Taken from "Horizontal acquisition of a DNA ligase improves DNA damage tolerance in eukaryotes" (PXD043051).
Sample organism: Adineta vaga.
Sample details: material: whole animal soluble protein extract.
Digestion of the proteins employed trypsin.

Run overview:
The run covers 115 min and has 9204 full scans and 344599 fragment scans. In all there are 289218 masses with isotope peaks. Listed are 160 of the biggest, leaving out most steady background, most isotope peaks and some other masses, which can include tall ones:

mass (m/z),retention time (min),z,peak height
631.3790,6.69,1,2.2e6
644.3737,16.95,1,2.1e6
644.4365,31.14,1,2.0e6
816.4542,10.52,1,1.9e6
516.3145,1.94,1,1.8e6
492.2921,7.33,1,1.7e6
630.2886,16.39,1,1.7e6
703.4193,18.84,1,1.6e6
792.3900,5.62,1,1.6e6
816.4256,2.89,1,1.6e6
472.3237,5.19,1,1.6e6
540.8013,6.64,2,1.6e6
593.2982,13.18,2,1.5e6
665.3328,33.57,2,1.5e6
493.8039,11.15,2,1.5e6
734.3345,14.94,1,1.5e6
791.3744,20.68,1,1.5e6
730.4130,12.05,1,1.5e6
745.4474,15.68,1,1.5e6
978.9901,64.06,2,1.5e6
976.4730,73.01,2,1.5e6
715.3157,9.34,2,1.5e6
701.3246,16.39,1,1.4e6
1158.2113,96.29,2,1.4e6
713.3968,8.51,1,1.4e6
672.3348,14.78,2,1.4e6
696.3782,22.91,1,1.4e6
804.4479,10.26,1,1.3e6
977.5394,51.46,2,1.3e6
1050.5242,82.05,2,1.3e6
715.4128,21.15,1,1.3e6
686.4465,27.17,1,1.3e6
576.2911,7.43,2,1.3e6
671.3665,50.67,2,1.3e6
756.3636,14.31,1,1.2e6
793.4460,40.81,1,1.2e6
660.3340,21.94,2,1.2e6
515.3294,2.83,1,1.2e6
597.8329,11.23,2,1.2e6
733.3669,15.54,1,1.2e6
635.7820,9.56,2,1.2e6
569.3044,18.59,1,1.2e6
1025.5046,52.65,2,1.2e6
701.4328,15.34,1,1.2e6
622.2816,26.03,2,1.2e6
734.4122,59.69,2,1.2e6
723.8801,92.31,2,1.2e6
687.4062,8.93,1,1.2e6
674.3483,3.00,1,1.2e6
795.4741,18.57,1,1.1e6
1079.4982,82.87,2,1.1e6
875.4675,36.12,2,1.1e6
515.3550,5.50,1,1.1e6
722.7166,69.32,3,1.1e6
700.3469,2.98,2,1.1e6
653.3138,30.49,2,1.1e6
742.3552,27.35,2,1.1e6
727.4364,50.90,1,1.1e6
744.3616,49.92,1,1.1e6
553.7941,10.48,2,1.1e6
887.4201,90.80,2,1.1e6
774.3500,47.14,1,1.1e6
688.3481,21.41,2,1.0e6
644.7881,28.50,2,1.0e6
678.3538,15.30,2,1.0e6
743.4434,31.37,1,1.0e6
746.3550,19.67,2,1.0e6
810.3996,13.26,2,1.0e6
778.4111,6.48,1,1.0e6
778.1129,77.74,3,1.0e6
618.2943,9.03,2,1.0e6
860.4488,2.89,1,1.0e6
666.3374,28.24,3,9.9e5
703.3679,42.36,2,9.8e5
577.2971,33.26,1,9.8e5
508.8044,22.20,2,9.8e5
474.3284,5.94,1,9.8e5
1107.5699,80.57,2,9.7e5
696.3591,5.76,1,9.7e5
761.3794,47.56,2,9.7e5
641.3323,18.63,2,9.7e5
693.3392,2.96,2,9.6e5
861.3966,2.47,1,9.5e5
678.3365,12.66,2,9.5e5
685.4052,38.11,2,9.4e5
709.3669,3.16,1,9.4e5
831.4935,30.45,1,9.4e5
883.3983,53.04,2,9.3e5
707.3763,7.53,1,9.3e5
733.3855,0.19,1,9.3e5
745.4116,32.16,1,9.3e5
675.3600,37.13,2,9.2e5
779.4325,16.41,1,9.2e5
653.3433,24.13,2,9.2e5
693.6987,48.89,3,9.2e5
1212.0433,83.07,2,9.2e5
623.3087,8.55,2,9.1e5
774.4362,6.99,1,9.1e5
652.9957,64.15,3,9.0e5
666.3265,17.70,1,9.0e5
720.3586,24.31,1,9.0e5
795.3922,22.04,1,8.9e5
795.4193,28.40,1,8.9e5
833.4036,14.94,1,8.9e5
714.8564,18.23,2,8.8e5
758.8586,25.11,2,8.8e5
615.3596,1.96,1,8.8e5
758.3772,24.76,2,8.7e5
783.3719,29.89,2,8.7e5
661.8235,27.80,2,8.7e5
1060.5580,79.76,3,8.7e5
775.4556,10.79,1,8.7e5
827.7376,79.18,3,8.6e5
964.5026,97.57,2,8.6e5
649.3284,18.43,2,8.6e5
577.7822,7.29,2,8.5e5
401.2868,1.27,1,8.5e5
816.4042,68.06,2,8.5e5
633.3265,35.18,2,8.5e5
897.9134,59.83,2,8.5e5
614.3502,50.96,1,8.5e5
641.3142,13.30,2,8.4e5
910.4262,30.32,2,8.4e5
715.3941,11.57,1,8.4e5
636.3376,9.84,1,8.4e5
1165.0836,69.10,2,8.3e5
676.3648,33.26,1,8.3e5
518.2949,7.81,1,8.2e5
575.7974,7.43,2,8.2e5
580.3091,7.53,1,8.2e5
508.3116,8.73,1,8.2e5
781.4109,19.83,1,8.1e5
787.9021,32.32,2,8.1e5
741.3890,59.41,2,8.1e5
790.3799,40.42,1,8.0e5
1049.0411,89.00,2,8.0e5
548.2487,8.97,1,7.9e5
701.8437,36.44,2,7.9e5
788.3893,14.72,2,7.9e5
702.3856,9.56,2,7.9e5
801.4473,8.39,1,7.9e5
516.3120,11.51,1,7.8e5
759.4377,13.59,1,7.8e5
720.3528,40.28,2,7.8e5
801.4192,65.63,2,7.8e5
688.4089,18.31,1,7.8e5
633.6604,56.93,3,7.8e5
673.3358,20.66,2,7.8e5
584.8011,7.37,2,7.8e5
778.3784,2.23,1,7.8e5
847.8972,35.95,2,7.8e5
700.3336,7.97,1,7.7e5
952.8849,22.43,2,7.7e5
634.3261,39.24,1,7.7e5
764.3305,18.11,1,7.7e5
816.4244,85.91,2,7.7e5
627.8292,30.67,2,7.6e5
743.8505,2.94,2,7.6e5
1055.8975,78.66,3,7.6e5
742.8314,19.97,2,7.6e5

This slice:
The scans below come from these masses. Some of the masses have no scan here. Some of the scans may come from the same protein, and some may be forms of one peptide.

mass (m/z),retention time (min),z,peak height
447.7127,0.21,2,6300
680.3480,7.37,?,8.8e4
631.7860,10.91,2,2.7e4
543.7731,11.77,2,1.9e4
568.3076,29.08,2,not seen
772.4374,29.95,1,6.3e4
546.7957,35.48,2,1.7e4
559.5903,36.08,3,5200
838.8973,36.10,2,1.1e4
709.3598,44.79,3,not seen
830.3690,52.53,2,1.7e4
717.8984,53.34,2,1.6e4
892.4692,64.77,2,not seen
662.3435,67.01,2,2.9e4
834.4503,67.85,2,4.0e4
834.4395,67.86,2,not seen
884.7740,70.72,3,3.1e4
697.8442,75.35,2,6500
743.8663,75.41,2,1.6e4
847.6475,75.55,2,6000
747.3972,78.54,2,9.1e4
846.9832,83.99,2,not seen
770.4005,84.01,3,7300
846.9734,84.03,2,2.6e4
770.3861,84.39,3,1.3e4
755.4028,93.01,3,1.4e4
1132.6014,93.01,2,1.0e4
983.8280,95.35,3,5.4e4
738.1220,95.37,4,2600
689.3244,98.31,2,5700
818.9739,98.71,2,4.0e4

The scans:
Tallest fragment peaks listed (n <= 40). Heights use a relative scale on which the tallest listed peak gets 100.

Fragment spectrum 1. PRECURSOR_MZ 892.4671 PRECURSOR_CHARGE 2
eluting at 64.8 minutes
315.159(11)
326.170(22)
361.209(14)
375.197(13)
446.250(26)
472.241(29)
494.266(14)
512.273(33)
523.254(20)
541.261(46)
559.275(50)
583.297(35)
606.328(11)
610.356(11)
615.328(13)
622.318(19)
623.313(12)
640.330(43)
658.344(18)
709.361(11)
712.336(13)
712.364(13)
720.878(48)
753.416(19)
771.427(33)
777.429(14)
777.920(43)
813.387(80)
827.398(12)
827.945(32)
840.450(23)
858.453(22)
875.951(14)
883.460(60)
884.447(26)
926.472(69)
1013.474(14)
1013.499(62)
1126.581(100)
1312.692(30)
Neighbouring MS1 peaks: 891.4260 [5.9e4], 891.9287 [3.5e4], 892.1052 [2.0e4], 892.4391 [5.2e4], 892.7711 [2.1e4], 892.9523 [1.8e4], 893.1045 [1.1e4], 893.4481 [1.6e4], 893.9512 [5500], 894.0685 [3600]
Peptide candidates: no peptide assigned

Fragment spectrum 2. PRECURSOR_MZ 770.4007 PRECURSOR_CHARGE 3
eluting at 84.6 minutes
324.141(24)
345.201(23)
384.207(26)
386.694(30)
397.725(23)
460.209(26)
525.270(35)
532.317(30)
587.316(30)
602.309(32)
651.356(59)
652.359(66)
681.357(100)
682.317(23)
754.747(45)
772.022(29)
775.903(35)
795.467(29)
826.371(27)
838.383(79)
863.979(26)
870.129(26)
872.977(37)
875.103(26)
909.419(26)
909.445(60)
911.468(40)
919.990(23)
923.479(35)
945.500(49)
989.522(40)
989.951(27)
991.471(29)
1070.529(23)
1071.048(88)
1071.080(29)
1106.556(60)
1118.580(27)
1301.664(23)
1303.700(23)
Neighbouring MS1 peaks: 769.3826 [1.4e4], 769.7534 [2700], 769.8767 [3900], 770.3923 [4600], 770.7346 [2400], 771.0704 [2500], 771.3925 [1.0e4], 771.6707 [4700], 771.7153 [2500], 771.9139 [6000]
Peptide candidates:
1. VAYSFGFHVPPVVDIGVYQSK | 0.90
Ions assigned: 525.270 y4, 681.357 y6, 397.725 y7++, 651.356 y12++, 909.419 b8, 1301.664 b12

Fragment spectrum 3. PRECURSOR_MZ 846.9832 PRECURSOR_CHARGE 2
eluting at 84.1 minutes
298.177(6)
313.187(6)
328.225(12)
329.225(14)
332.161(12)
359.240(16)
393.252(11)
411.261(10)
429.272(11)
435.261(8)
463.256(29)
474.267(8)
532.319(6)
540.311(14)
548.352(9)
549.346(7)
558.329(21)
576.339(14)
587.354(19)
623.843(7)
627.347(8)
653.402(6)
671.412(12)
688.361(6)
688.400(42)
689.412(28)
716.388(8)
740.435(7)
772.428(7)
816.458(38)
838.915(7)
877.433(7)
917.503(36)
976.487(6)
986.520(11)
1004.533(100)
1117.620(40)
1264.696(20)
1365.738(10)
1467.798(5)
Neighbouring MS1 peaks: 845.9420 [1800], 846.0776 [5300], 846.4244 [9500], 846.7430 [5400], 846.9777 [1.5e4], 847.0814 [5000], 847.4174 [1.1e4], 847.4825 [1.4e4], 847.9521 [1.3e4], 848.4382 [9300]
Peptide candidates:
1. LLTTFLSTQTLDALR | 0.99
Ions assigned: 359.240 y3, 474.267 y4, 587.354 y5, 688.400 y6, 816.458 y7, 917.503 y8, 1004.533 y9, 1117.620 y10, 1264.696 y11, 1365.738 y12, 328.225 b3, 429.272 b4, 576.339 b5, 986.520 y9-H2O, 623.843 y11-H2O++, 411.261 b4-H2O, 558.329 b5-H2O, 671.412 b6-H2O, 463.256 internal LTTF

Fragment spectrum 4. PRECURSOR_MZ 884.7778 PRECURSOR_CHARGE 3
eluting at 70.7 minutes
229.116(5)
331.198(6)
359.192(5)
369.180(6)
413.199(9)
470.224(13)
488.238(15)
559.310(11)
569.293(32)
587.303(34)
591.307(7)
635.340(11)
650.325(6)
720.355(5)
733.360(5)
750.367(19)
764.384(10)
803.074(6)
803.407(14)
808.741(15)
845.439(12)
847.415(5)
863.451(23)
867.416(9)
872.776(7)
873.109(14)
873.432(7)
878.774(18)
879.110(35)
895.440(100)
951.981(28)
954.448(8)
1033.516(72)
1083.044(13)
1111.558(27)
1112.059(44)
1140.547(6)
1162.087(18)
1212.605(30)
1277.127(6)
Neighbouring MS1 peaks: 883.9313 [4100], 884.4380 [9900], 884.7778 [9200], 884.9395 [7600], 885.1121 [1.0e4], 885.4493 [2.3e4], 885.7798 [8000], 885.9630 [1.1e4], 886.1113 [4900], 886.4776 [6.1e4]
Peptide candidates: no confident match

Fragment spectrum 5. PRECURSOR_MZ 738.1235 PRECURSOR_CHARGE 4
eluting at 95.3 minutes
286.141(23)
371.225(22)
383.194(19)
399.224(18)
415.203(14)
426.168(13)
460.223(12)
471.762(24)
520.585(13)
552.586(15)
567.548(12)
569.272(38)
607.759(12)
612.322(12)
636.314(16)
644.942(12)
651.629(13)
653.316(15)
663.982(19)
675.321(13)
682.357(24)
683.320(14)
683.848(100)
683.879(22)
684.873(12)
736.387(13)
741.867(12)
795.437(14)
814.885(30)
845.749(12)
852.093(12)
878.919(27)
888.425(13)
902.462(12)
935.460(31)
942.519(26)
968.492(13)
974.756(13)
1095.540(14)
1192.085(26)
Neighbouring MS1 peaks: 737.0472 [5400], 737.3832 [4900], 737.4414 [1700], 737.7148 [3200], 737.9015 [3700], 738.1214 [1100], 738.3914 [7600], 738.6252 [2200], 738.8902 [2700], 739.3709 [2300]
Peptide candidates:
1. GLDIPAVDWIIQFDPPDDPKEYIHR | 0.90
Ions assigned: 942.519 y7, 471.762 y7++, 683.848 y11++, 814.885 y13++, 878.919 y14++, 935.460 y15++, 1192.085 y19++, 286.141 b3, 399.224 b4, 383.194 internal PAVD, 569.272 internal PAVDW, 682.357 internal PAVDWI

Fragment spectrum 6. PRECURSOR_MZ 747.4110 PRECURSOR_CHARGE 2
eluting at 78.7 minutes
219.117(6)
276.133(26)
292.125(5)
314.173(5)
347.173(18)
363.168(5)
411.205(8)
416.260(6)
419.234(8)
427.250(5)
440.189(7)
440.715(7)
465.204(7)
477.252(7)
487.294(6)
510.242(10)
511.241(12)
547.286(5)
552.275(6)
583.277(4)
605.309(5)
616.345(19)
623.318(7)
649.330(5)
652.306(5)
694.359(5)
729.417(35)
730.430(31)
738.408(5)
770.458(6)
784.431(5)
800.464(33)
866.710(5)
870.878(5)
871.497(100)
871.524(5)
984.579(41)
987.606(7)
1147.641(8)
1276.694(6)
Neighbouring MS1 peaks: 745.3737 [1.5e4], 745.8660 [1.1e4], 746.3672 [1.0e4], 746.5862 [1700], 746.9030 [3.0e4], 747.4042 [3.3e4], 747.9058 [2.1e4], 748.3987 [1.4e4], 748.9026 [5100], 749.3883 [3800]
Peptide candidates:
1. AFGAYIAAIEAIQR | 0.99
Ions assigned: 416.260 y3, 487.294 y4, 616.345 y5, 729.417 y6, 800.464 y7, 871.497 y8, 984.579 y9, 1147.641 y10, 276.133 b3, 347.173 b4, 510.242 b5, 623.318 b6, 694.359 b7, 427.250 y8-H2O++, 605.309 b6-H2O, 738.408 parent-H2O++

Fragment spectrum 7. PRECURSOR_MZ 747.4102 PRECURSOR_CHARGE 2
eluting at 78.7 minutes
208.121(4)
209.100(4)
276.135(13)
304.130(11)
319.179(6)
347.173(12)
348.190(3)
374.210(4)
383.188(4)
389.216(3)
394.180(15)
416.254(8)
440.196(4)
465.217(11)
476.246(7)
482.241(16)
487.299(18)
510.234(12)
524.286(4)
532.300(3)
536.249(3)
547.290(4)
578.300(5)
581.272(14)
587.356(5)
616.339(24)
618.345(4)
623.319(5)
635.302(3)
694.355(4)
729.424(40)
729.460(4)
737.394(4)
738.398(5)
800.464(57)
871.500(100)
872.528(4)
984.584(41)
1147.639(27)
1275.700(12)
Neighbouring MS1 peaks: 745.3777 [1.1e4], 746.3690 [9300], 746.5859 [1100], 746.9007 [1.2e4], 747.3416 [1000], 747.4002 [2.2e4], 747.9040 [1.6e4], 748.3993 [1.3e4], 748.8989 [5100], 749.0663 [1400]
The same precursor as scan 6 and at about the same time. Shared peaks include that scan's b7, y4, y5, y6, y7, y8, y9 and y10.
Peptide candidates:
1. AFGAYIAAIEAIQR | 0.99
Ions assigned: 487.299 y4, 616.339 y5, 729.424 y6, 800.464 y7, 871.500 y8, 984.584 y9, 1147.639 y10, 1275.700 y12, 276.135 b3, 347.173 b4, 510.234 b5, 623.319 b6, 694.355 b7, 482.241 a5, 738.398 parent-H2O++, 348.190 internal AYI

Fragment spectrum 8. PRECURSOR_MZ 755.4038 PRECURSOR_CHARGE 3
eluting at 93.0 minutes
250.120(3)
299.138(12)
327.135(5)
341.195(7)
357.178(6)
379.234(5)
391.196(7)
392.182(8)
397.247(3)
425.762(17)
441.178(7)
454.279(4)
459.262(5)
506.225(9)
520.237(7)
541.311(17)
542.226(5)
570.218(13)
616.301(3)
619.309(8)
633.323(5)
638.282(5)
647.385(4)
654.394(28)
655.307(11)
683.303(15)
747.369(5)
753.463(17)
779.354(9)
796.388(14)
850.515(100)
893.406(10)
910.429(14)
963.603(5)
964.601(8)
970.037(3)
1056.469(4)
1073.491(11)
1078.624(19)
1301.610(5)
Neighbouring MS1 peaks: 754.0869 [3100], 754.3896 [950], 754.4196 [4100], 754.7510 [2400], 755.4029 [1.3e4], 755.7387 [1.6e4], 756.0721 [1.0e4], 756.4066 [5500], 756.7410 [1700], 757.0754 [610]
Peptide candidates:
1. YYNELLNYIDIPVLSIHGK | 0.99
Ions assigned: 341.195 y3, 454.279 y4, 541.311 y5, 654.394 y6, 753.463 y7, 850.515 y8, 425.762 y8++, 963.603 y9, 1078.624 y10, 327.135 b2, 441.178 b3, 570.218 b4, 683.303 b5, 796.388 b6, 910.429 b7, 1073.491 b8, 1301.610 b10, 779.354 b6-NH3, 893.406 b7-NH3, 1056.469 b8-NH3, 299.138 a2, 542.226 a4, 655.307 a5, 357.178 internal NEL, 391.196 internal LNY, 392.182 internal YID, 397.247 internal PVLS, 506.225 internal NYID, 647.385 internal PVLSIH

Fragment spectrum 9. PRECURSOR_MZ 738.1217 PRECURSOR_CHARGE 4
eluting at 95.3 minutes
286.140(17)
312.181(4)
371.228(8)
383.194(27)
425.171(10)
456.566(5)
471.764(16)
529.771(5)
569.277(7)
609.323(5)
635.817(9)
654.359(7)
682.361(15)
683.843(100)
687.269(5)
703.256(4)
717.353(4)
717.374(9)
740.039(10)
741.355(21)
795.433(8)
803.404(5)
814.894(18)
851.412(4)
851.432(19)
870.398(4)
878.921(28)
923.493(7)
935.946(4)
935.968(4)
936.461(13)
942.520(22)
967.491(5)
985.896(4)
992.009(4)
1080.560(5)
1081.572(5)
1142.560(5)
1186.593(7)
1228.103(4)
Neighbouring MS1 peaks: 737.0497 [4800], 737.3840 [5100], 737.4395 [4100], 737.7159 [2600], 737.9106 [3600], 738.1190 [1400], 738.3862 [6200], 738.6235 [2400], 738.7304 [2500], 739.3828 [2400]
Same precursor as scan 5 and at about the same time. Recurring here: scan 5's b3, y7, y7++, y11++, y13++ and y14++.
Peptide candidates:
1. GLDIPAVDWIIQFDPPDDPKEYIHR | 0.90
Ions assigned: 312.181 y2, 717.374 y5, 942.520 y7, 471.764 y7++, 683.843 y11++, 741.355 y12++, 814.894 y13++, 878.921 y14++, 992.009 y16++, 1142.560 y18++, 286.140 b3, 967.491 b9, 870.398 y14-NH3++, 383.194 internal PAVD, 425.171 internal DPPD, 569.277 internal PAVDW, 682.361 internal PAVDWI

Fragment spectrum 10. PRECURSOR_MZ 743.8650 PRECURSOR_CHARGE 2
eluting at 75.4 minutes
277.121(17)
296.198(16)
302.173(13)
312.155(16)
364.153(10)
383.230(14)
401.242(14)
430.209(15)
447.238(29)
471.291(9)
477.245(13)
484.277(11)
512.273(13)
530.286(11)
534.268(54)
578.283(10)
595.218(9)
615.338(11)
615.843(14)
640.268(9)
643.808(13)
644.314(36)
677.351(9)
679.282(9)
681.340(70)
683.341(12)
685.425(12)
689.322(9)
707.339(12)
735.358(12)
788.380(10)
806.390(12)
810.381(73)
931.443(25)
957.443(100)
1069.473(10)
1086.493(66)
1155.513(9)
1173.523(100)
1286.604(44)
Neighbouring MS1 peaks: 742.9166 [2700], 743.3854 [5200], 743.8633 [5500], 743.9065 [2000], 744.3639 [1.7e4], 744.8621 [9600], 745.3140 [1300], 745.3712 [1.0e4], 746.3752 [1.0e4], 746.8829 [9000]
Peptide candidates: not identified

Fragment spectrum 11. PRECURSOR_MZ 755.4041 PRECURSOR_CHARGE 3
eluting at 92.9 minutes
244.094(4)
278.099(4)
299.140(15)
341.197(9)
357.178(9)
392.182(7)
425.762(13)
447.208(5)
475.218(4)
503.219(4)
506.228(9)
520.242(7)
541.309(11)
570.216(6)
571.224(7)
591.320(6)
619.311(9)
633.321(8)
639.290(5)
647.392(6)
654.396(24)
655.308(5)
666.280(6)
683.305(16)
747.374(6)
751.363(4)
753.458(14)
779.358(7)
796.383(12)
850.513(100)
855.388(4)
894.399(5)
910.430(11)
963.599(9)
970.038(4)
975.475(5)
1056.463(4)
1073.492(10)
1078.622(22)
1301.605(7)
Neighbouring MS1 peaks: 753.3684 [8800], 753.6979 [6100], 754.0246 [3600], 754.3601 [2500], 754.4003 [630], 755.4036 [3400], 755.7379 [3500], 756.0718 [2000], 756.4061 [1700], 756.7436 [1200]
Same precursor as scan 8 and at about the same time. Shared peaks include scan 8's y3, y5, y6, y7, y8, y8++, y9 and y10.
Peptide candidates:
1. YYNELLNYIDIPVLSIHGK | 0.99
Ions assigned: 341.197 y3, 541.309 y5, 654.396 y6, 753.458 y7, 850.513 y8, 425.762 y8++, 963.599 y9, 1078.622 y10, 570.216 b4, 683.305 b5, 796.383 b6, 910.430 b7, 1073.492 b8, 1301.605 b10, 666.280 b5-NH3, 779.358 b6-NH3, 1056.463 b8-NH3, 299.140 a2, 655.308 a5, 244.094 internal NE, 357.178 internal NEL, 392.182 internal YID, 506.228 internal NYID, 520.242 internal YNEL, 647.392 internal PVLSIH

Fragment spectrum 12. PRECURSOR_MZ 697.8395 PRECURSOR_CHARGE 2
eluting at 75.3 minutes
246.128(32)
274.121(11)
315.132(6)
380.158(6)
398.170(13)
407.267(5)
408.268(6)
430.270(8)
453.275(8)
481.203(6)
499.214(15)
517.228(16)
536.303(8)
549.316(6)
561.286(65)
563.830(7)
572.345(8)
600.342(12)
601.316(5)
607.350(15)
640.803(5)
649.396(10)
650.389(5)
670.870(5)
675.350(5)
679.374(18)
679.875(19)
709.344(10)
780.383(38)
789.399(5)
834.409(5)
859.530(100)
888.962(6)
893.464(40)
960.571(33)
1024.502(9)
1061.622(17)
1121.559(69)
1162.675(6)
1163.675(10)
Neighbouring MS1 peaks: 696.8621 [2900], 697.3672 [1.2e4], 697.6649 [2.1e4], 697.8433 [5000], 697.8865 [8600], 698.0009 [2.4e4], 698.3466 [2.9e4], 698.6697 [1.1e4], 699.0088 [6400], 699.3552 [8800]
Peptide candidates:
1. C(cam)IPMLAC(cam)NLFR | 0.99
Ions assigned: 549.316 y4, 709.344 y5, 780.383 y6, 893.464 y7, 1024.502 y8, 1121.559 y9, 561.286 y9++, 274.121 b2, 246.128 a2

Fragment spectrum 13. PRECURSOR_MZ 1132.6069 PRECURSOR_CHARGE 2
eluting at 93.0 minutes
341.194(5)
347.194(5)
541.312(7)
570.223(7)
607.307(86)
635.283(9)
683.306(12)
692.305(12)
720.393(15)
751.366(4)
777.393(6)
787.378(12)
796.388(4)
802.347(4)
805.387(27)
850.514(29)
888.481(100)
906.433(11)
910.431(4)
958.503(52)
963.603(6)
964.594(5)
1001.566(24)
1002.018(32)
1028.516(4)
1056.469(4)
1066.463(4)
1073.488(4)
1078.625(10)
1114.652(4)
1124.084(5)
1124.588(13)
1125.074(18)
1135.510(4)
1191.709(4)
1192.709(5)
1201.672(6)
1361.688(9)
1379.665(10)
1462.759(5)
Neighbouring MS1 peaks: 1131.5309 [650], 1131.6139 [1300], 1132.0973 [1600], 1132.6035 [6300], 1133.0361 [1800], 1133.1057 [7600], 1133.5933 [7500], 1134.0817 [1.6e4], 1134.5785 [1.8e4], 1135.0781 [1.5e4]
Same neutral mass as scan 11, in a different charge state and at about the same time. The peaks in common include scan 11's b6, b7, b8, y3, y5, y8, y9 and y10.
Peptide candidates:
1. YYNELLNYIDIPVLSIHGK | 0.99
Ions assigned: 341.194 y3, 541.312 y5, 850.514 y8, 963.603 y9, 1078.625 y10, 1191.709 y11, 570.223 b4, 683.306 b5, 796.388 b6, 910.431 b7, 1073.488 b8, 1056.469 b8-NH3, 1124.084 parent-NH3++, 1124.588 parent-NH3++ 13C, 1192.709 y11 13C

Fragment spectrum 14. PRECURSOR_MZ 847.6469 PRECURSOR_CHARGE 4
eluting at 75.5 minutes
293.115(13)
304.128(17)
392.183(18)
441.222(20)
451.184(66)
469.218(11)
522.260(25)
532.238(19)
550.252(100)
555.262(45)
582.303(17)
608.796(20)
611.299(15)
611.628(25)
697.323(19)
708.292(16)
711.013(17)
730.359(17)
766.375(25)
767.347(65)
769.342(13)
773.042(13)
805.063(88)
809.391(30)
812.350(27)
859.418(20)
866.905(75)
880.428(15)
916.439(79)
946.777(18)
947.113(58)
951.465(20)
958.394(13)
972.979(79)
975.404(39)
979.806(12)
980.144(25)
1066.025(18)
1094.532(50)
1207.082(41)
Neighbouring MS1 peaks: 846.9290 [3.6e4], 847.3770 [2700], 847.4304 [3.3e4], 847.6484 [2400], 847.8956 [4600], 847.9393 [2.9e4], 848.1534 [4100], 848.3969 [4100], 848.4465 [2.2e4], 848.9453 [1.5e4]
Peptide candidates:
1. AGYEVFDYPQGWLVDNTN(deam)VHQALPDHENR picked at isotope +2 | 0.40
2. AGYEVFDYPQGWLVDN(deam)TNVHQALPDHENR picked at isotope +2 | 0.05
3. AGYEVFDYPQGWLVDNTNVHQALPDHENR picked at isotope +3 | 0.05
A deamidated peptide is hard to tell from a heavier isotope of the unmodified one.
Ions assigned, taking the likeliest candidate: 555.262 y4, 767.347 y6, 880.428 y7, 951.465 y8, 608.796 y10++, 766.375 y13++

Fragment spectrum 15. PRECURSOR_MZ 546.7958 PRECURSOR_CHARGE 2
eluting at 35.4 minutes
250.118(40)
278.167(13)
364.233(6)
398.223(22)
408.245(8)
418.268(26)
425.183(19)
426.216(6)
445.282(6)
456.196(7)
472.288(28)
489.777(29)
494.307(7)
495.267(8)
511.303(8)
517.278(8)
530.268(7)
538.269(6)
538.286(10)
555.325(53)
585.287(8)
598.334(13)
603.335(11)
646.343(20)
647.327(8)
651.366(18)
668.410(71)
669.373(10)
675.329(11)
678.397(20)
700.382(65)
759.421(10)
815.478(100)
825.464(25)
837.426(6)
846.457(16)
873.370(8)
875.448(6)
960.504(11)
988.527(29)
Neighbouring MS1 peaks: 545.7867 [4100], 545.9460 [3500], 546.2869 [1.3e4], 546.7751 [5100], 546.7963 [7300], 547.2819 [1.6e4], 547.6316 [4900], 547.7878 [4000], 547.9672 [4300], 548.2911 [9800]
Peptide candidates:
1. NYFLHLSAK | 0.99
Ions assigned: 418.268 y4, 555.325 y5, 278.167 y5++, 668.410 y6, 815.478 y7, 408.245 y7++, 489.777 y8++, 425.183 b3, 538.269 b4, 675.329 b5, 875.448 b7, 250.118 a2, 538.286 parent-NH3++, 364.233 internal LHL, 398.223 internal FLH, 511.303 internal FLHL

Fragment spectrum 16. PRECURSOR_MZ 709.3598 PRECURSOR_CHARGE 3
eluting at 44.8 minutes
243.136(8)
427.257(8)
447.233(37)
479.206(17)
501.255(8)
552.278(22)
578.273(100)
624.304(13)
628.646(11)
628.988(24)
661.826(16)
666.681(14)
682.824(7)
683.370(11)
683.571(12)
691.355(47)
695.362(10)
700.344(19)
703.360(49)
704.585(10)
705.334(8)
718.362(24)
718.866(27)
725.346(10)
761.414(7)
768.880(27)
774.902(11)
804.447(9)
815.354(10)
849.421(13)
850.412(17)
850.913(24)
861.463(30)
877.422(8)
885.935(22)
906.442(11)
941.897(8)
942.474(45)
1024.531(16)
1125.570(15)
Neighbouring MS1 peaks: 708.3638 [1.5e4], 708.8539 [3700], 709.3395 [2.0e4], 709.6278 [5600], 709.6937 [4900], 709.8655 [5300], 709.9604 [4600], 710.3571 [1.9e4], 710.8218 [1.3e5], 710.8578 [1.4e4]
Peptide candidates:
1. ELLAYHHHTYGLIMGGTGR | 0.99
Ions assigned: 447.233 y5, 578.273 y6, 691.355 y7, 804.447 y8, 861.463 y9, 1024.531 y10, 1125.570 y11, 700.344 y13++, 768.880 y14++, 850.412 y15++, 885.935 y16++, 942.474 y17++, 243.136 b2, 427.257 b4, 501.255 b8++, 661.826 b11++, 718.362 b12++, 774.902 b13++, 877.422 y16-NH3++, 624.304 b10-H2O++, 703.360 parent-H2O+++, 718.866 b12++ 13C, 850.913 y15++ 13C

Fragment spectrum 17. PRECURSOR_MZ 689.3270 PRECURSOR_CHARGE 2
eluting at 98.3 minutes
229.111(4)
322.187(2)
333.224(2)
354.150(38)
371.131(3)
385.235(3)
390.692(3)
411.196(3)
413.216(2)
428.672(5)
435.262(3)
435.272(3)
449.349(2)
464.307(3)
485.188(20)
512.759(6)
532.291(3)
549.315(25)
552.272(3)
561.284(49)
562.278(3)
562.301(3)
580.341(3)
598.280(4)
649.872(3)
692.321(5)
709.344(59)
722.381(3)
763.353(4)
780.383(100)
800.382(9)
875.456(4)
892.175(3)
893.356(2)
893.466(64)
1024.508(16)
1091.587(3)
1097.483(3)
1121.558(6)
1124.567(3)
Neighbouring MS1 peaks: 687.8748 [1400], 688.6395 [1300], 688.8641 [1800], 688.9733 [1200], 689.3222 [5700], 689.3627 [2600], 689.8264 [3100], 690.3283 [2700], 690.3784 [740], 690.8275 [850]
Relative to scan 12, the neutral mass is about 17.03 Da lighter. Recurring here: that scan's y4, y5, y6, y7, y8, y9 and y9++.
Peptide candidates:
1. C(pyrocam)IPMLAC(cam)NLFR | 0.75
Ions assigned: 322.187 y2, 435.272 y3, 549.315 y4, 709.344 y5, 780.383 y6, 390.692 y6++, 893.466 y7, 1024.508 y8, 512.759 y8++, 1121.558 y9, 561.284 y9++, 354.150 b3, 485.188 b4, 532.291 y4-NH3, 692.321 y5-NH3, 763.353 y6-NH3

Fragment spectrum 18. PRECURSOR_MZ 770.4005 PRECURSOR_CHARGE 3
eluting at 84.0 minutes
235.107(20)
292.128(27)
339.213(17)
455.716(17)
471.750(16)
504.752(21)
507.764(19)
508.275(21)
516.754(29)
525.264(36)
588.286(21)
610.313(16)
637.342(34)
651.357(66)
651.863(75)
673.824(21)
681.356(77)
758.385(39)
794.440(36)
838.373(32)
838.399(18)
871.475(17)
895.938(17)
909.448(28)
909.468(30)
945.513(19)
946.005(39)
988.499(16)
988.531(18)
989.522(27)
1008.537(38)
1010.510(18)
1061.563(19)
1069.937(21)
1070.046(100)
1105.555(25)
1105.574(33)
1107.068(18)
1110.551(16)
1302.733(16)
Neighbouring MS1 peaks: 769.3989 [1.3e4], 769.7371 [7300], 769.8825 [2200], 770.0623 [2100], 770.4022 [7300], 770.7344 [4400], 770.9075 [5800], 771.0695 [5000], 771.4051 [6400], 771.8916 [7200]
Same precursor as scan 2. Shared peaks include that scan's y4, y6 and y12++.
Peptide candidates:
1. VAYSFGFHVPPVVDIGVYQSK | 0.99
Ions assigned: 525.264 y4, 681.356 y6, 794.440 y7, 909.468 y8, 1008.537 y9, 651.357 y12++, 871.475 y16++, 988.531 y18++, 1070.046 y19++, 1105.574 y20++, 504.752 b9++, 1105.555 b10, 758.385 b14++, 235.107 internal AY, 292.128 internal YQ, 508.275 internal PPVVD, 651.863 y12++ 13C

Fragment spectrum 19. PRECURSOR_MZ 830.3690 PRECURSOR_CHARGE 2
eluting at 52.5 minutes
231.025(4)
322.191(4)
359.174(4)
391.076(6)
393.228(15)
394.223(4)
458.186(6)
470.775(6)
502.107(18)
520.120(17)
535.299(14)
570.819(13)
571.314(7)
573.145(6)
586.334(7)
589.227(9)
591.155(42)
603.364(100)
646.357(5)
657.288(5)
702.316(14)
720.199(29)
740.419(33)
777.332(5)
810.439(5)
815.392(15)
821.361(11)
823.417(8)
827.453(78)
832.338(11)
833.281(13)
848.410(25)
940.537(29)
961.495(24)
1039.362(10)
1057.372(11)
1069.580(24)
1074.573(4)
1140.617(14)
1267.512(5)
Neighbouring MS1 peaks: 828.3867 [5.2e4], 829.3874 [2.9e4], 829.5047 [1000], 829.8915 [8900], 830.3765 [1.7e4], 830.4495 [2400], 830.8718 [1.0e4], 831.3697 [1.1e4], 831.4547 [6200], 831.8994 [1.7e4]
Peptide candidates:
1. C(pyrocam)C(cam)SEAEISHPIAFR | 0.75
Ions assigned: 322.191 y2, 393.228 y3, 603.364 y5, 740.419 y6, 827.453 y7, 940.537 y8, 470.775 y8++, 1069.580 y9, 535.299 y9++, 1140.617 y10, 570.819 y10++, 391.076 b3, 520.120 b4, 591.155 b5, 720.199 b6, 833.281 b7, 1057.372 b9, 1267.512 b11, 586.334 y5-NH3, 810.439 y7-NH3, 502.107 b4-H2O, 573.145 b5-H2O, 1039.362 b9-H2O, 821.361 parent-H2O++

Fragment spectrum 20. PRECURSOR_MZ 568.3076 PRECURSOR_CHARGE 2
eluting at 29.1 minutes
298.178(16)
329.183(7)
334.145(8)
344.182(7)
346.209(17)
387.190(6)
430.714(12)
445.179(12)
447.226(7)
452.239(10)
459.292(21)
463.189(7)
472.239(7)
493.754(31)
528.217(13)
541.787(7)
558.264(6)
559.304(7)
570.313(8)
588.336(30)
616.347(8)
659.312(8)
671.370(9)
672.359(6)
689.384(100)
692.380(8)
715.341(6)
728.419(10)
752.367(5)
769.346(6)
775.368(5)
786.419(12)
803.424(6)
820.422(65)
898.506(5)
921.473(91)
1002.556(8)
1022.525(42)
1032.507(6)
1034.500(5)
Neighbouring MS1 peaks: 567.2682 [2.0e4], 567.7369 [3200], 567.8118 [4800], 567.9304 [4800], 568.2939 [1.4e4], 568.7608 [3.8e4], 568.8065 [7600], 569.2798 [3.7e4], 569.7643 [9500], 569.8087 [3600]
Peptide candidates:
1. LTTMTEIQAK | 0.99
Ions assigned: 346.209 y3, 459.292 y4, 588.336 y5, 689.384 y6, 820.422 y7, 921.473 y8, 1022.525 y9, 447.226 b4, 329.183 y3-NH3, 671.370 y6-H2O, 672.359 y6-NH3, 452.239 y8-H2O++, 298.178 b3-H2O, 659.312 b6-H2O, 559.304 parent-H2O++, 334.145 internal TTM, 344.182 internal TEI, 463.189 internal TMTE, 472.239 internal TEIQ

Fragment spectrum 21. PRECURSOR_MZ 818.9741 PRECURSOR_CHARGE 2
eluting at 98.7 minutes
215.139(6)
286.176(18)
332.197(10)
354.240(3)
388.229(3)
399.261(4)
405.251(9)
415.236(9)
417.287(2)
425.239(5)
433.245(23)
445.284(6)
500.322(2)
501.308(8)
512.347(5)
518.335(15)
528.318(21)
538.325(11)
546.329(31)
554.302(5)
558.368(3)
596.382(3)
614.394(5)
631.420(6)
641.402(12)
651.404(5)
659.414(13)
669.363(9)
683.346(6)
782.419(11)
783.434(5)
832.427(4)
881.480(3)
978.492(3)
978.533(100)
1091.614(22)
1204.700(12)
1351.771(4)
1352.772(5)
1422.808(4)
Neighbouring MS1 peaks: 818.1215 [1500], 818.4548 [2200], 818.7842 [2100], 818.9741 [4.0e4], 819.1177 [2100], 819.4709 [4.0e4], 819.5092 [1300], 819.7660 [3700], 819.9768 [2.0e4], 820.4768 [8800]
Peptide candidates:
1. TLAFLIPVVELMYK | 0.99
Ions assigned: 554.302 y4, 683.346 y5, 782.419 y6, 881.480 y7, 978.533 y8, 1091.614 y9, 1204.700 y10, 1351.771 y11, 1422.808 y12, 215.139 b2, 286.176 b3, 433.245 b4, 546.329 b5, 659.414 b6, 415.236 b4-H2O, 528.318 b5-H2O, 641.402 b6-H2O, 405.251 a4, 518.335 a5, 631.420 a6, 332.197 internal LAF, 425.239 internal PVVE, 445.284 internal LAFL, 538.325 internal PVVEL, 669.363 internal PVVELM, 1352.772 y11 13C

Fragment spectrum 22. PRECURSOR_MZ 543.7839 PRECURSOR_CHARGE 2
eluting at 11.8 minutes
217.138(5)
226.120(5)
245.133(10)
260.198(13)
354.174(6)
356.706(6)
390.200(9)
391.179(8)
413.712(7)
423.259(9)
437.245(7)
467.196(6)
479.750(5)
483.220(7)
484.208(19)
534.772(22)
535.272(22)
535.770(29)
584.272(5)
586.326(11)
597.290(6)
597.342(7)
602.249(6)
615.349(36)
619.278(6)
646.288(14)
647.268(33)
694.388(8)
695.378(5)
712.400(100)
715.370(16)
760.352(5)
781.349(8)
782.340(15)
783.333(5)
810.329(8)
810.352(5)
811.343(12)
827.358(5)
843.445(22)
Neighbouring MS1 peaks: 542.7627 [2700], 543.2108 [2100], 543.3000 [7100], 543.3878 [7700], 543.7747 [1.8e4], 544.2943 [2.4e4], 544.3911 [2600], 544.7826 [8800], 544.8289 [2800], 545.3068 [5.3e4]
Peptide candidates:
1. QDKEYYLK | 0.90
Ions assigned: 260.198 y2, 423.259 y3, 586.326 y4, 715.370 y5, 479.750 y7++, 827.358 b6, 354.174 b3-H2O, 483.220 b4-H2O, 484.208 b4-NH3, 646.288 b5-H2O, 647.268 b5-NH3, 810.329 b6-NH3, 534.772 parent-H2O++, 535.272 parent-NH3++, 584.272 internal KEYY, 535.770 parent-NH3++ 13C
Probable co-eluting peptide: MLMPPKNEK, charge 2, m/z 544.29; its peaks: 245.133 b2, 390.200 y3, 615.349 y5, 712.400 y6, 843.445 y7

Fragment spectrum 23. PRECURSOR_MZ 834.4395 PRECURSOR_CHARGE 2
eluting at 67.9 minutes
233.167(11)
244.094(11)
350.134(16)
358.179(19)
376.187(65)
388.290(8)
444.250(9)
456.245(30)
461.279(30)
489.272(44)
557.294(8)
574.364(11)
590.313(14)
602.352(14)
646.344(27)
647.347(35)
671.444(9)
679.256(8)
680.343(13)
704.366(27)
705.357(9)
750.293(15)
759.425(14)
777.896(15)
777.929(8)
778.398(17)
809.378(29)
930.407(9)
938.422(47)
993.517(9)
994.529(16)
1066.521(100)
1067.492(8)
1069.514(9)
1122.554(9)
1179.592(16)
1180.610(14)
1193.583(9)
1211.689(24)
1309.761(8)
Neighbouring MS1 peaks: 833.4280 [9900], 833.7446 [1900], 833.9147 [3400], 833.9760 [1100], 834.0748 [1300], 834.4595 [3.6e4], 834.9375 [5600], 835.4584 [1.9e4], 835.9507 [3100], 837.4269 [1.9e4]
Peptide candidates: no confident match

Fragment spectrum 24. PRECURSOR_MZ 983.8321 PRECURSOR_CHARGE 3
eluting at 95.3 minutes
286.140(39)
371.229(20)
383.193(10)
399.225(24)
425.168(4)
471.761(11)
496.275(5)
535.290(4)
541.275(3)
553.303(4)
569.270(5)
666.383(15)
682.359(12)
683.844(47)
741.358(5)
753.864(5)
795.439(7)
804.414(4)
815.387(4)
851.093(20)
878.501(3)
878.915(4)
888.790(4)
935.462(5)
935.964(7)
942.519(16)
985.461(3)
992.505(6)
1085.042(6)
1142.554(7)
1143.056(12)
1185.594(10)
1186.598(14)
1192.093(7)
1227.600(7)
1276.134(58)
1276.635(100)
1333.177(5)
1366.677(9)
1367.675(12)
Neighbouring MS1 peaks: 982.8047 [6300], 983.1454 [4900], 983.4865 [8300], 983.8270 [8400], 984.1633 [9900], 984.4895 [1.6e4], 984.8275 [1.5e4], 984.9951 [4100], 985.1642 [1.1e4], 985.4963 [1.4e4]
The same neutral mass as scan 5, at another charge and at about the same time. The peaks in common include scan 5's b3, b4, y7, y7++, y11++, y14++, y15++ and y19++.
Peptide candidates:
1. GLDIPAVDWIIQFDPPDDPKEYIHR | 0.90
Ions assigned: 942.519 y7, 471.761 y7++, 1366.677 y11, 683.844 y11++, 741.358 y12++, 878.915 y14++, 935.462 y15++, 1085.042 y17++, 1142.554 y18++, 1192.093 y19++, 1227.600 y20++, 1276.134 y21++, 888.790 y22+++, 286.140 b3, 399.225 b4, 496.275 b5, 666.383 b7, 371.229 a4, 383.193 internal PAVD, 425.168 internal DPPD, 569.270 internal PAVDW, 682.359 internal PAVDWI, 935.964 y15++ 13C, 1143.056 y18++ 13C, 1276.635 y21++ 13C, 1367.675 y11 13C

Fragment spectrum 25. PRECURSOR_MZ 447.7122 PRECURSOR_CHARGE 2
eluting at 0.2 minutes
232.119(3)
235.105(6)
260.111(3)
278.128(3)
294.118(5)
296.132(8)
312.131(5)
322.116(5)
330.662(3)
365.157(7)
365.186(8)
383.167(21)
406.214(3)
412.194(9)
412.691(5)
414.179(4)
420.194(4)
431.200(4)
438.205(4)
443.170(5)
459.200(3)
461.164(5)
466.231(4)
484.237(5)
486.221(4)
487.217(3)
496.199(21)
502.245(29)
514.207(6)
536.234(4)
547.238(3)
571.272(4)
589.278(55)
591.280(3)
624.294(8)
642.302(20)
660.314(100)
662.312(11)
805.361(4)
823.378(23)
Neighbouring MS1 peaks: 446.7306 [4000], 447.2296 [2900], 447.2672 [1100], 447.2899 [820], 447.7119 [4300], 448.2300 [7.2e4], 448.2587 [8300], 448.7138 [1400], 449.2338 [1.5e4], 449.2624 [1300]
Peptide candidates:
1. AYASHSMK | 0.99
Ions assigned: 365.186 y3, 502.245 y4, 589.278 y5, 660.314 y6, 330.662 y6++, 823.378 y7, 412.194 y7++, 235.105 b2, 484.237 y4-H2O, 571.272 y5-H2O, 642.302 y6-H2O, 805.361 y7-H2O, 294.118 internal SHS-H2O, 312.131 internal SHS, 383.167 internal ASHS, 443.170 internal SHSM, 459.200 internal YASH

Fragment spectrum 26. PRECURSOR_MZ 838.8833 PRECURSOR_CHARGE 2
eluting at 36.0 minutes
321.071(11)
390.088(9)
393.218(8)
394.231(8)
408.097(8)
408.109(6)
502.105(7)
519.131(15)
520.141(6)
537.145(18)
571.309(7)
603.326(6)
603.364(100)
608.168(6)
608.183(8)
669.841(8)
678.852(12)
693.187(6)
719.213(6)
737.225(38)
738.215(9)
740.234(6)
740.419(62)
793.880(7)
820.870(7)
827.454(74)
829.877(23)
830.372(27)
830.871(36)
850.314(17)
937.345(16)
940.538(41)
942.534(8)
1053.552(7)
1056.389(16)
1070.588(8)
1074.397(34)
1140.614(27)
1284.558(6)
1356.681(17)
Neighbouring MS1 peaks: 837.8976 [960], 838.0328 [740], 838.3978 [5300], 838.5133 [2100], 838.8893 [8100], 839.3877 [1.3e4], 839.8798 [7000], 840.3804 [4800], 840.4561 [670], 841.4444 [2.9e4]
Peptide candidates:
1. C(cam)C(cam)SEAEISHPIAFR | 0.99
Ions assigned: 393.218 y3, 603.364 y5, 740.419 y6, 827.454 y7, 940.538 y8, 1140.614 y10, 1356.681 y12, 678.852 y12++, 321.071 b2, 408.097 b3, 537.145 b4, 608.183 b5, 737.225 b6, 850.314 b7, 937.345 b8, 1074.397 b9, 1284.558 b11, 669.841 y12-H2O++, 390.088 b3-H2O, 519.131 b4-H2O, 719.213 b6-H2O, 1056.389 b9-H2O, 829.877 parent-H2O++, 830.372 parent-NH3++, 830.871 parent-NH3++ 13C

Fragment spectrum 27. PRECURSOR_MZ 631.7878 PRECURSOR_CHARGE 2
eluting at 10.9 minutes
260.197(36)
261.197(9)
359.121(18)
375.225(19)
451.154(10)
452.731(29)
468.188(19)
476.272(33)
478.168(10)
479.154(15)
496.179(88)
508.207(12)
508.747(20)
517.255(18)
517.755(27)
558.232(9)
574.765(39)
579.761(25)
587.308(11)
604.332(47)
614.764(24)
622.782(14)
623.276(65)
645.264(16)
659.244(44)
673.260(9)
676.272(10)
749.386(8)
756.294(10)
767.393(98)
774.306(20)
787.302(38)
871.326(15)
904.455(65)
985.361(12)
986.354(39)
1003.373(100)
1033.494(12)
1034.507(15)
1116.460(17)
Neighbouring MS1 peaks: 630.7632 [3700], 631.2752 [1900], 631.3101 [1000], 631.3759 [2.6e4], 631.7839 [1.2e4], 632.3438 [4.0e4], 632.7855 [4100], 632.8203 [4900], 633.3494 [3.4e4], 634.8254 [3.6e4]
Peptide candidates:
1. NDEHYQTDLK | 0.99
Ions assigned: 260.197 y2, 375.225 y3, 476.272 y4, 604.332 y5, 767.393 y6, 904.455 y7, 452.731 y7++, 1033.494 y8, 517.255 y8++, 574.765 y9++, 359.121 b3, 496.179 b4, 659.244 b5, 787.302 b6, 1003.373 b8, 1116.460 b9, 587.308 y5-NH3, 749.386 y6-H2O, 478.168 b4-H2O, 479.154 b4-NH3, 871.326 b7-NH3, 985.361 b8-H2O, 986.354 b8-NH3, 468.188 a4, 622.782 parent-H2O++, 623.276 parent-NH3++, 508.207 internal YQTD, 558.232 internal EHYQ

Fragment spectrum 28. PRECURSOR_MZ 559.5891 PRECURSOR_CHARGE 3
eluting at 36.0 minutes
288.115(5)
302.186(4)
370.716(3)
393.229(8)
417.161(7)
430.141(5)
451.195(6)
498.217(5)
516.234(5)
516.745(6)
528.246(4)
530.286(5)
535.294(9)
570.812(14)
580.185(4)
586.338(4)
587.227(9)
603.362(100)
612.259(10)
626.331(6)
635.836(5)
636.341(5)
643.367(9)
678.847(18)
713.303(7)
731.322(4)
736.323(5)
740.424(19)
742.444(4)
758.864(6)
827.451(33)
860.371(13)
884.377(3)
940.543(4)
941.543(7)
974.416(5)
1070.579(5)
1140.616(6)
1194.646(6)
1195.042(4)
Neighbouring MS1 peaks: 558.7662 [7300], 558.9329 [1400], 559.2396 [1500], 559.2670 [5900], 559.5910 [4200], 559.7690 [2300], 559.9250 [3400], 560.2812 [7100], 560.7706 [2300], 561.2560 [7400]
Same neutral mass as scan 26, in a different charge state and at about the same time. The peaks in common include scan 26's y3, y5, y6, y7, y8, y10 and y12++.
Peptide candidates:
1. C(cam)C(cam)SEAEISHPIAFR | 0.99
Ions assigned: 393.229 y3, 603.362 y5, 302.186 y5++, 740.424 y6, 370.716 y6++, 827.451 y7, 940.543 y8, 535.294 y9++, 1140.616 y10, 570.812 y10++, 678.847 y12++, 758.864 y13++, 586.338 y5-NH3, 626.331 y11-H2O++, 417.161 internal SEAE

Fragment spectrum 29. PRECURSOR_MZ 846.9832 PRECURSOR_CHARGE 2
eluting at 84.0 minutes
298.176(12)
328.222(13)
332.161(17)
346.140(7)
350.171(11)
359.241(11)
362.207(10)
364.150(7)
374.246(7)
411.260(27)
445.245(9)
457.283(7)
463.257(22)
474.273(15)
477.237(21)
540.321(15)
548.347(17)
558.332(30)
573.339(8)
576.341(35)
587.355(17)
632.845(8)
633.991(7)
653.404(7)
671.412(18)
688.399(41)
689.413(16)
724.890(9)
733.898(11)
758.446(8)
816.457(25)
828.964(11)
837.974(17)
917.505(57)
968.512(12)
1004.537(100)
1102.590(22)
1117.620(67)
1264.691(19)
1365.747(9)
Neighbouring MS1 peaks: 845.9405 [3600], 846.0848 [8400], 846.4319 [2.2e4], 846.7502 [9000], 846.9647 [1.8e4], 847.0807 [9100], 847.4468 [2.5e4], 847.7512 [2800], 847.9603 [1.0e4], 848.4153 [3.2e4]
The same precursor as scan 3 and at about the same time. Shared peaks include that scan's y5, y6, y7, y8, y9, y10, y11 and y12.
Peptide candidates:
1. LLTTFLSTQTLDALR | 0.99
Ions assigned: 359.241 y3, 474.273 y4, 587.355 y5, 688.399 y6, 816.457 y7, 917.505 y8, 1004.537 y9, 1117.620 y10, 1264.691 y11, 632.845 y11++, 1365.747 y12, 733.898 y13++, 328.222 b3, 576.341 b5, 724.890 y13-H2O++, 411.260 b4-H2O, 558.332 b5-H2O, 671.412 b6-H2O, 758.446 b7-H2O, 548.347 a5, 837.974 parent-H2O++, 332.161 internal TTF-H2O, 350.171 internal TTF, 362.207 internal TFL, 463.257 internal LTTF

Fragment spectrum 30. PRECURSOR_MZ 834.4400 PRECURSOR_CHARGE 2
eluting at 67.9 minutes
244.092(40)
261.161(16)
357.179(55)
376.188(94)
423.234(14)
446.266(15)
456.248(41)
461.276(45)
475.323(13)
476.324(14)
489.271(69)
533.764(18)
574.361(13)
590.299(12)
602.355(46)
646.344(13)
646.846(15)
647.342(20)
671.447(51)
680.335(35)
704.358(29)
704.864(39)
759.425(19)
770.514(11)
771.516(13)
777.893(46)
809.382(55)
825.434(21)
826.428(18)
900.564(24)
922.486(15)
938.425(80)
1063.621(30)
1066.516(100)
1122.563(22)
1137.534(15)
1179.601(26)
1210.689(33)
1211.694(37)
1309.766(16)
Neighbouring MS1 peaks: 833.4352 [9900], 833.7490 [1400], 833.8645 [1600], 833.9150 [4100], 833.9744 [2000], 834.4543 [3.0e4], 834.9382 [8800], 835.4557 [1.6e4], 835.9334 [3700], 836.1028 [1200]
Peptide candidates: unknown

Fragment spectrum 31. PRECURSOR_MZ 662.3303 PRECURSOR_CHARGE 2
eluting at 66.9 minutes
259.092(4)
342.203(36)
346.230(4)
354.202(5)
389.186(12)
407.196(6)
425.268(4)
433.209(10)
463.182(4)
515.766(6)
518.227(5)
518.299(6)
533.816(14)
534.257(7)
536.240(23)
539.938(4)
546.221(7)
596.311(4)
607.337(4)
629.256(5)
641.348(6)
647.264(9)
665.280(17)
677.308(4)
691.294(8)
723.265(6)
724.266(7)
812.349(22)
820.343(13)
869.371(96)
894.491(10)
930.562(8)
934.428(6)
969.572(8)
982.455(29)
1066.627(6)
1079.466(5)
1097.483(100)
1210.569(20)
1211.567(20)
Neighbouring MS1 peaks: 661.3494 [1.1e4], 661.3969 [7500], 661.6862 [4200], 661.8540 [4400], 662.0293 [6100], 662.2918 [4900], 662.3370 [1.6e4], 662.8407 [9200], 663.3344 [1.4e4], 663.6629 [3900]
Peptide candidates:
1. ILDIGFEEEMK | 0.99
Ions assigned: 407.196 y3, 536.240 y4, 665.280 y5, 812.349 y6, 869.371 y7, 982.455 y8, 1097.483 y9, 1210.569 y10, 342.203 b3, 389.186 y3-H2O, 518.227 y4-H2O, 647.264 y5-H2O, 1079.466 y9-H2O, 259.092 internal EE, 433.209 internal DIGF, 463.182 internal GFEE, 1211.567 y10 13C

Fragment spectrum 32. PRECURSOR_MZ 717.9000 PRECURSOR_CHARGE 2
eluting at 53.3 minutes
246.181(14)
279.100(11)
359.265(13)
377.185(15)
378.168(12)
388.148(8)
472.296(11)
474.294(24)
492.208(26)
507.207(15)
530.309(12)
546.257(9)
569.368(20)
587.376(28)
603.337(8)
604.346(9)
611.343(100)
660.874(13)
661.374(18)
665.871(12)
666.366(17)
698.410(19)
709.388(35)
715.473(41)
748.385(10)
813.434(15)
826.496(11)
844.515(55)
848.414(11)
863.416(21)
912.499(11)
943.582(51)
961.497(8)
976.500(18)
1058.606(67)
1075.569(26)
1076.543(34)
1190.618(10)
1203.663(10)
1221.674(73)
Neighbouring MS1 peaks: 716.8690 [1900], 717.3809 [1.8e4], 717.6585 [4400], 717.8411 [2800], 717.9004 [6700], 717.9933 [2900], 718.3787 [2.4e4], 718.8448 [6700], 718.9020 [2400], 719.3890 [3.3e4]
Peptide candidates:
1. NVYDVEKLDLVK | 0.99
Ions assigned: 246.181 y2, 359.265 y3, 474.294 y4, 587.376 y5, 715.473 y6, 844.515 y7, 943.582 y8, 472.296 y8++, 1058.606 y9, 1221.674 y10, 611.343 y10++, 660.874 y11++, 377.185 b3, 492.208 b4, 848.414 b7, 961.497 b8, 569.368 y5-H2O, 826.496 y7-H2O, 1203.663 y10-H2O, 709.388 parent-NH3++, 279.100 internal YD, 378.168 internal VYD, 507.207 internal YDVE, 661.374 y11++ 13C

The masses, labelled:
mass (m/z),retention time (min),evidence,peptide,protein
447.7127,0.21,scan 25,AYASHSMK,ATP-dependent RNA helicase (A0A814GRE5)
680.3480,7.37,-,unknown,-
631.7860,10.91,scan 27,NDEHYQTDLK,Nuclear pore complex protein (A0A815GIW7)
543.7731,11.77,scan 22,QDKEYYLK,Nuclear pore complex protein (A0A815GIW7)
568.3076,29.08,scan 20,LTTMTEIQAK,ATP-dependent RNA helicase (A0A814GRE5)
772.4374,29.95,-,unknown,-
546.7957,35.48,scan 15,NYFLHLSAK,ATP-dependent RNA helicase (A0A814GRE5)
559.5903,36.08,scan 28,C(cam)C(cam)SEAEISHPIAFR,Nuclear pore complex protein (A0A815GIW7)
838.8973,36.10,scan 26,C(cam)C(cam)SEAEISHPIAFR,Nuclear pore complex protein (A0A815GIW7)
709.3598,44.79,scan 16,ELLAYHHHTYGLIMGGTGR,a variant or close relative of ATP-dependent RNA helicase (A0A814GRE5)
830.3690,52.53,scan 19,C(pyrocam)C(cam)SEAEISHPIAFR (uncertain),"Nuclear pore complex protein (A0A815GIW7), if the peptide is right"
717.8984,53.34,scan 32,NVYDVEKLDLVK,ATP-dependent RNA helicase (A0A814GRE5)
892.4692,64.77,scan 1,unknown,-
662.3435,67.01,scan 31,ILDIGFEEEMK,ATP-dependent RNA helicase (A0A814GRE5)
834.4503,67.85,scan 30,unknown,-
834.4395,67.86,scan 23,unknown,-
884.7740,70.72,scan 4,unknown,-
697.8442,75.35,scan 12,C(cam)IPMLAC(cam)NLFR,a variant or close relative of Nuclear pore complex protein (A0A815GIW7)
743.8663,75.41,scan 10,unknown,-
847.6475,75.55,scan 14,AGYEVFDYPQGWLVDNTN(deam)VHQALPDHENR picked at isotope +2 (only a guess),"Nuclear pore complex protein (A0A815GIW7), if the peptide is right"
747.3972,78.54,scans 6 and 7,AFGAYIAAIEAIQR,Nuclear pore complex protein (A0A815GIW7)
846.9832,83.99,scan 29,LLTTFLSTQTLDALR,Nuclear pore complex protein (A0A815GIW7)
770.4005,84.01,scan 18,VAYSFGFHVPPVVDIGVYQSK,ATP-dependent RNA helicase (A0A814GRE5)
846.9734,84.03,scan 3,LLTTFLSTQTLDALR,Nuclear pore complex protein (A0A815GIW7)
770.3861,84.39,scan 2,VAYSFGFHVPPVVDIGVYQSK,ATP-dependent RNA helicase (A0A814GRE5)
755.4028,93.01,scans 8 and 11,YYNELLNYIDIPVLSIHGK,ATP-dependent RNA helicase (A0A814GRE5)
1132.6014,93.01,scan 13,YYNELLNYIDIPVLSIHGK,ATP-dependent RNA helicase (A0A814GRE5)
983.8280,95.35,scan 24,GLDIPAVDWIIQFDPPDDPKEYIHR,a variant or close relative of ATP-dependent RNA helicase (A0A814GRE5)
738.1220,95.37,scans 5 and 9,GLDIPAVDWIIQFDPPDDPKEYIHR,a variant or close relative of ATP-dependent RNA helicase (A0A814GRE5)
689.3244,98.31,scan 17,C(pyrocam)IPMLAC(cam)NLFR (uncertain),"a variant or close relative of Nuclear pore complex protein (A0A815GIW7), if the peptide is right"
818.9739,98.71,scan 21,TLAFLIPVVELMYK,ATP-dependent RNA helicase (A0A814GRE5)

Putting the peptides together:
- Scans 2, 5, 8, 9, 11, 13, 15, 16, 18, 20, 21, 24, 25, 31 and 32: 10 peptides of ATP-dependent RNA helicase (XAT740_LOCUS13139, A0A814GRE5, Adineta ricciae) or of its close relatives.
- Scans 3, 6, 7, 12, 22, 26, 27, 28 and 29: 6 peptides of Nuclear pore complex protein (EDS130_LOCUS21642, A0A815GIW7, Adineta ricciae) or of its close relatives. Scans 14, 17 and 19 may belong here too.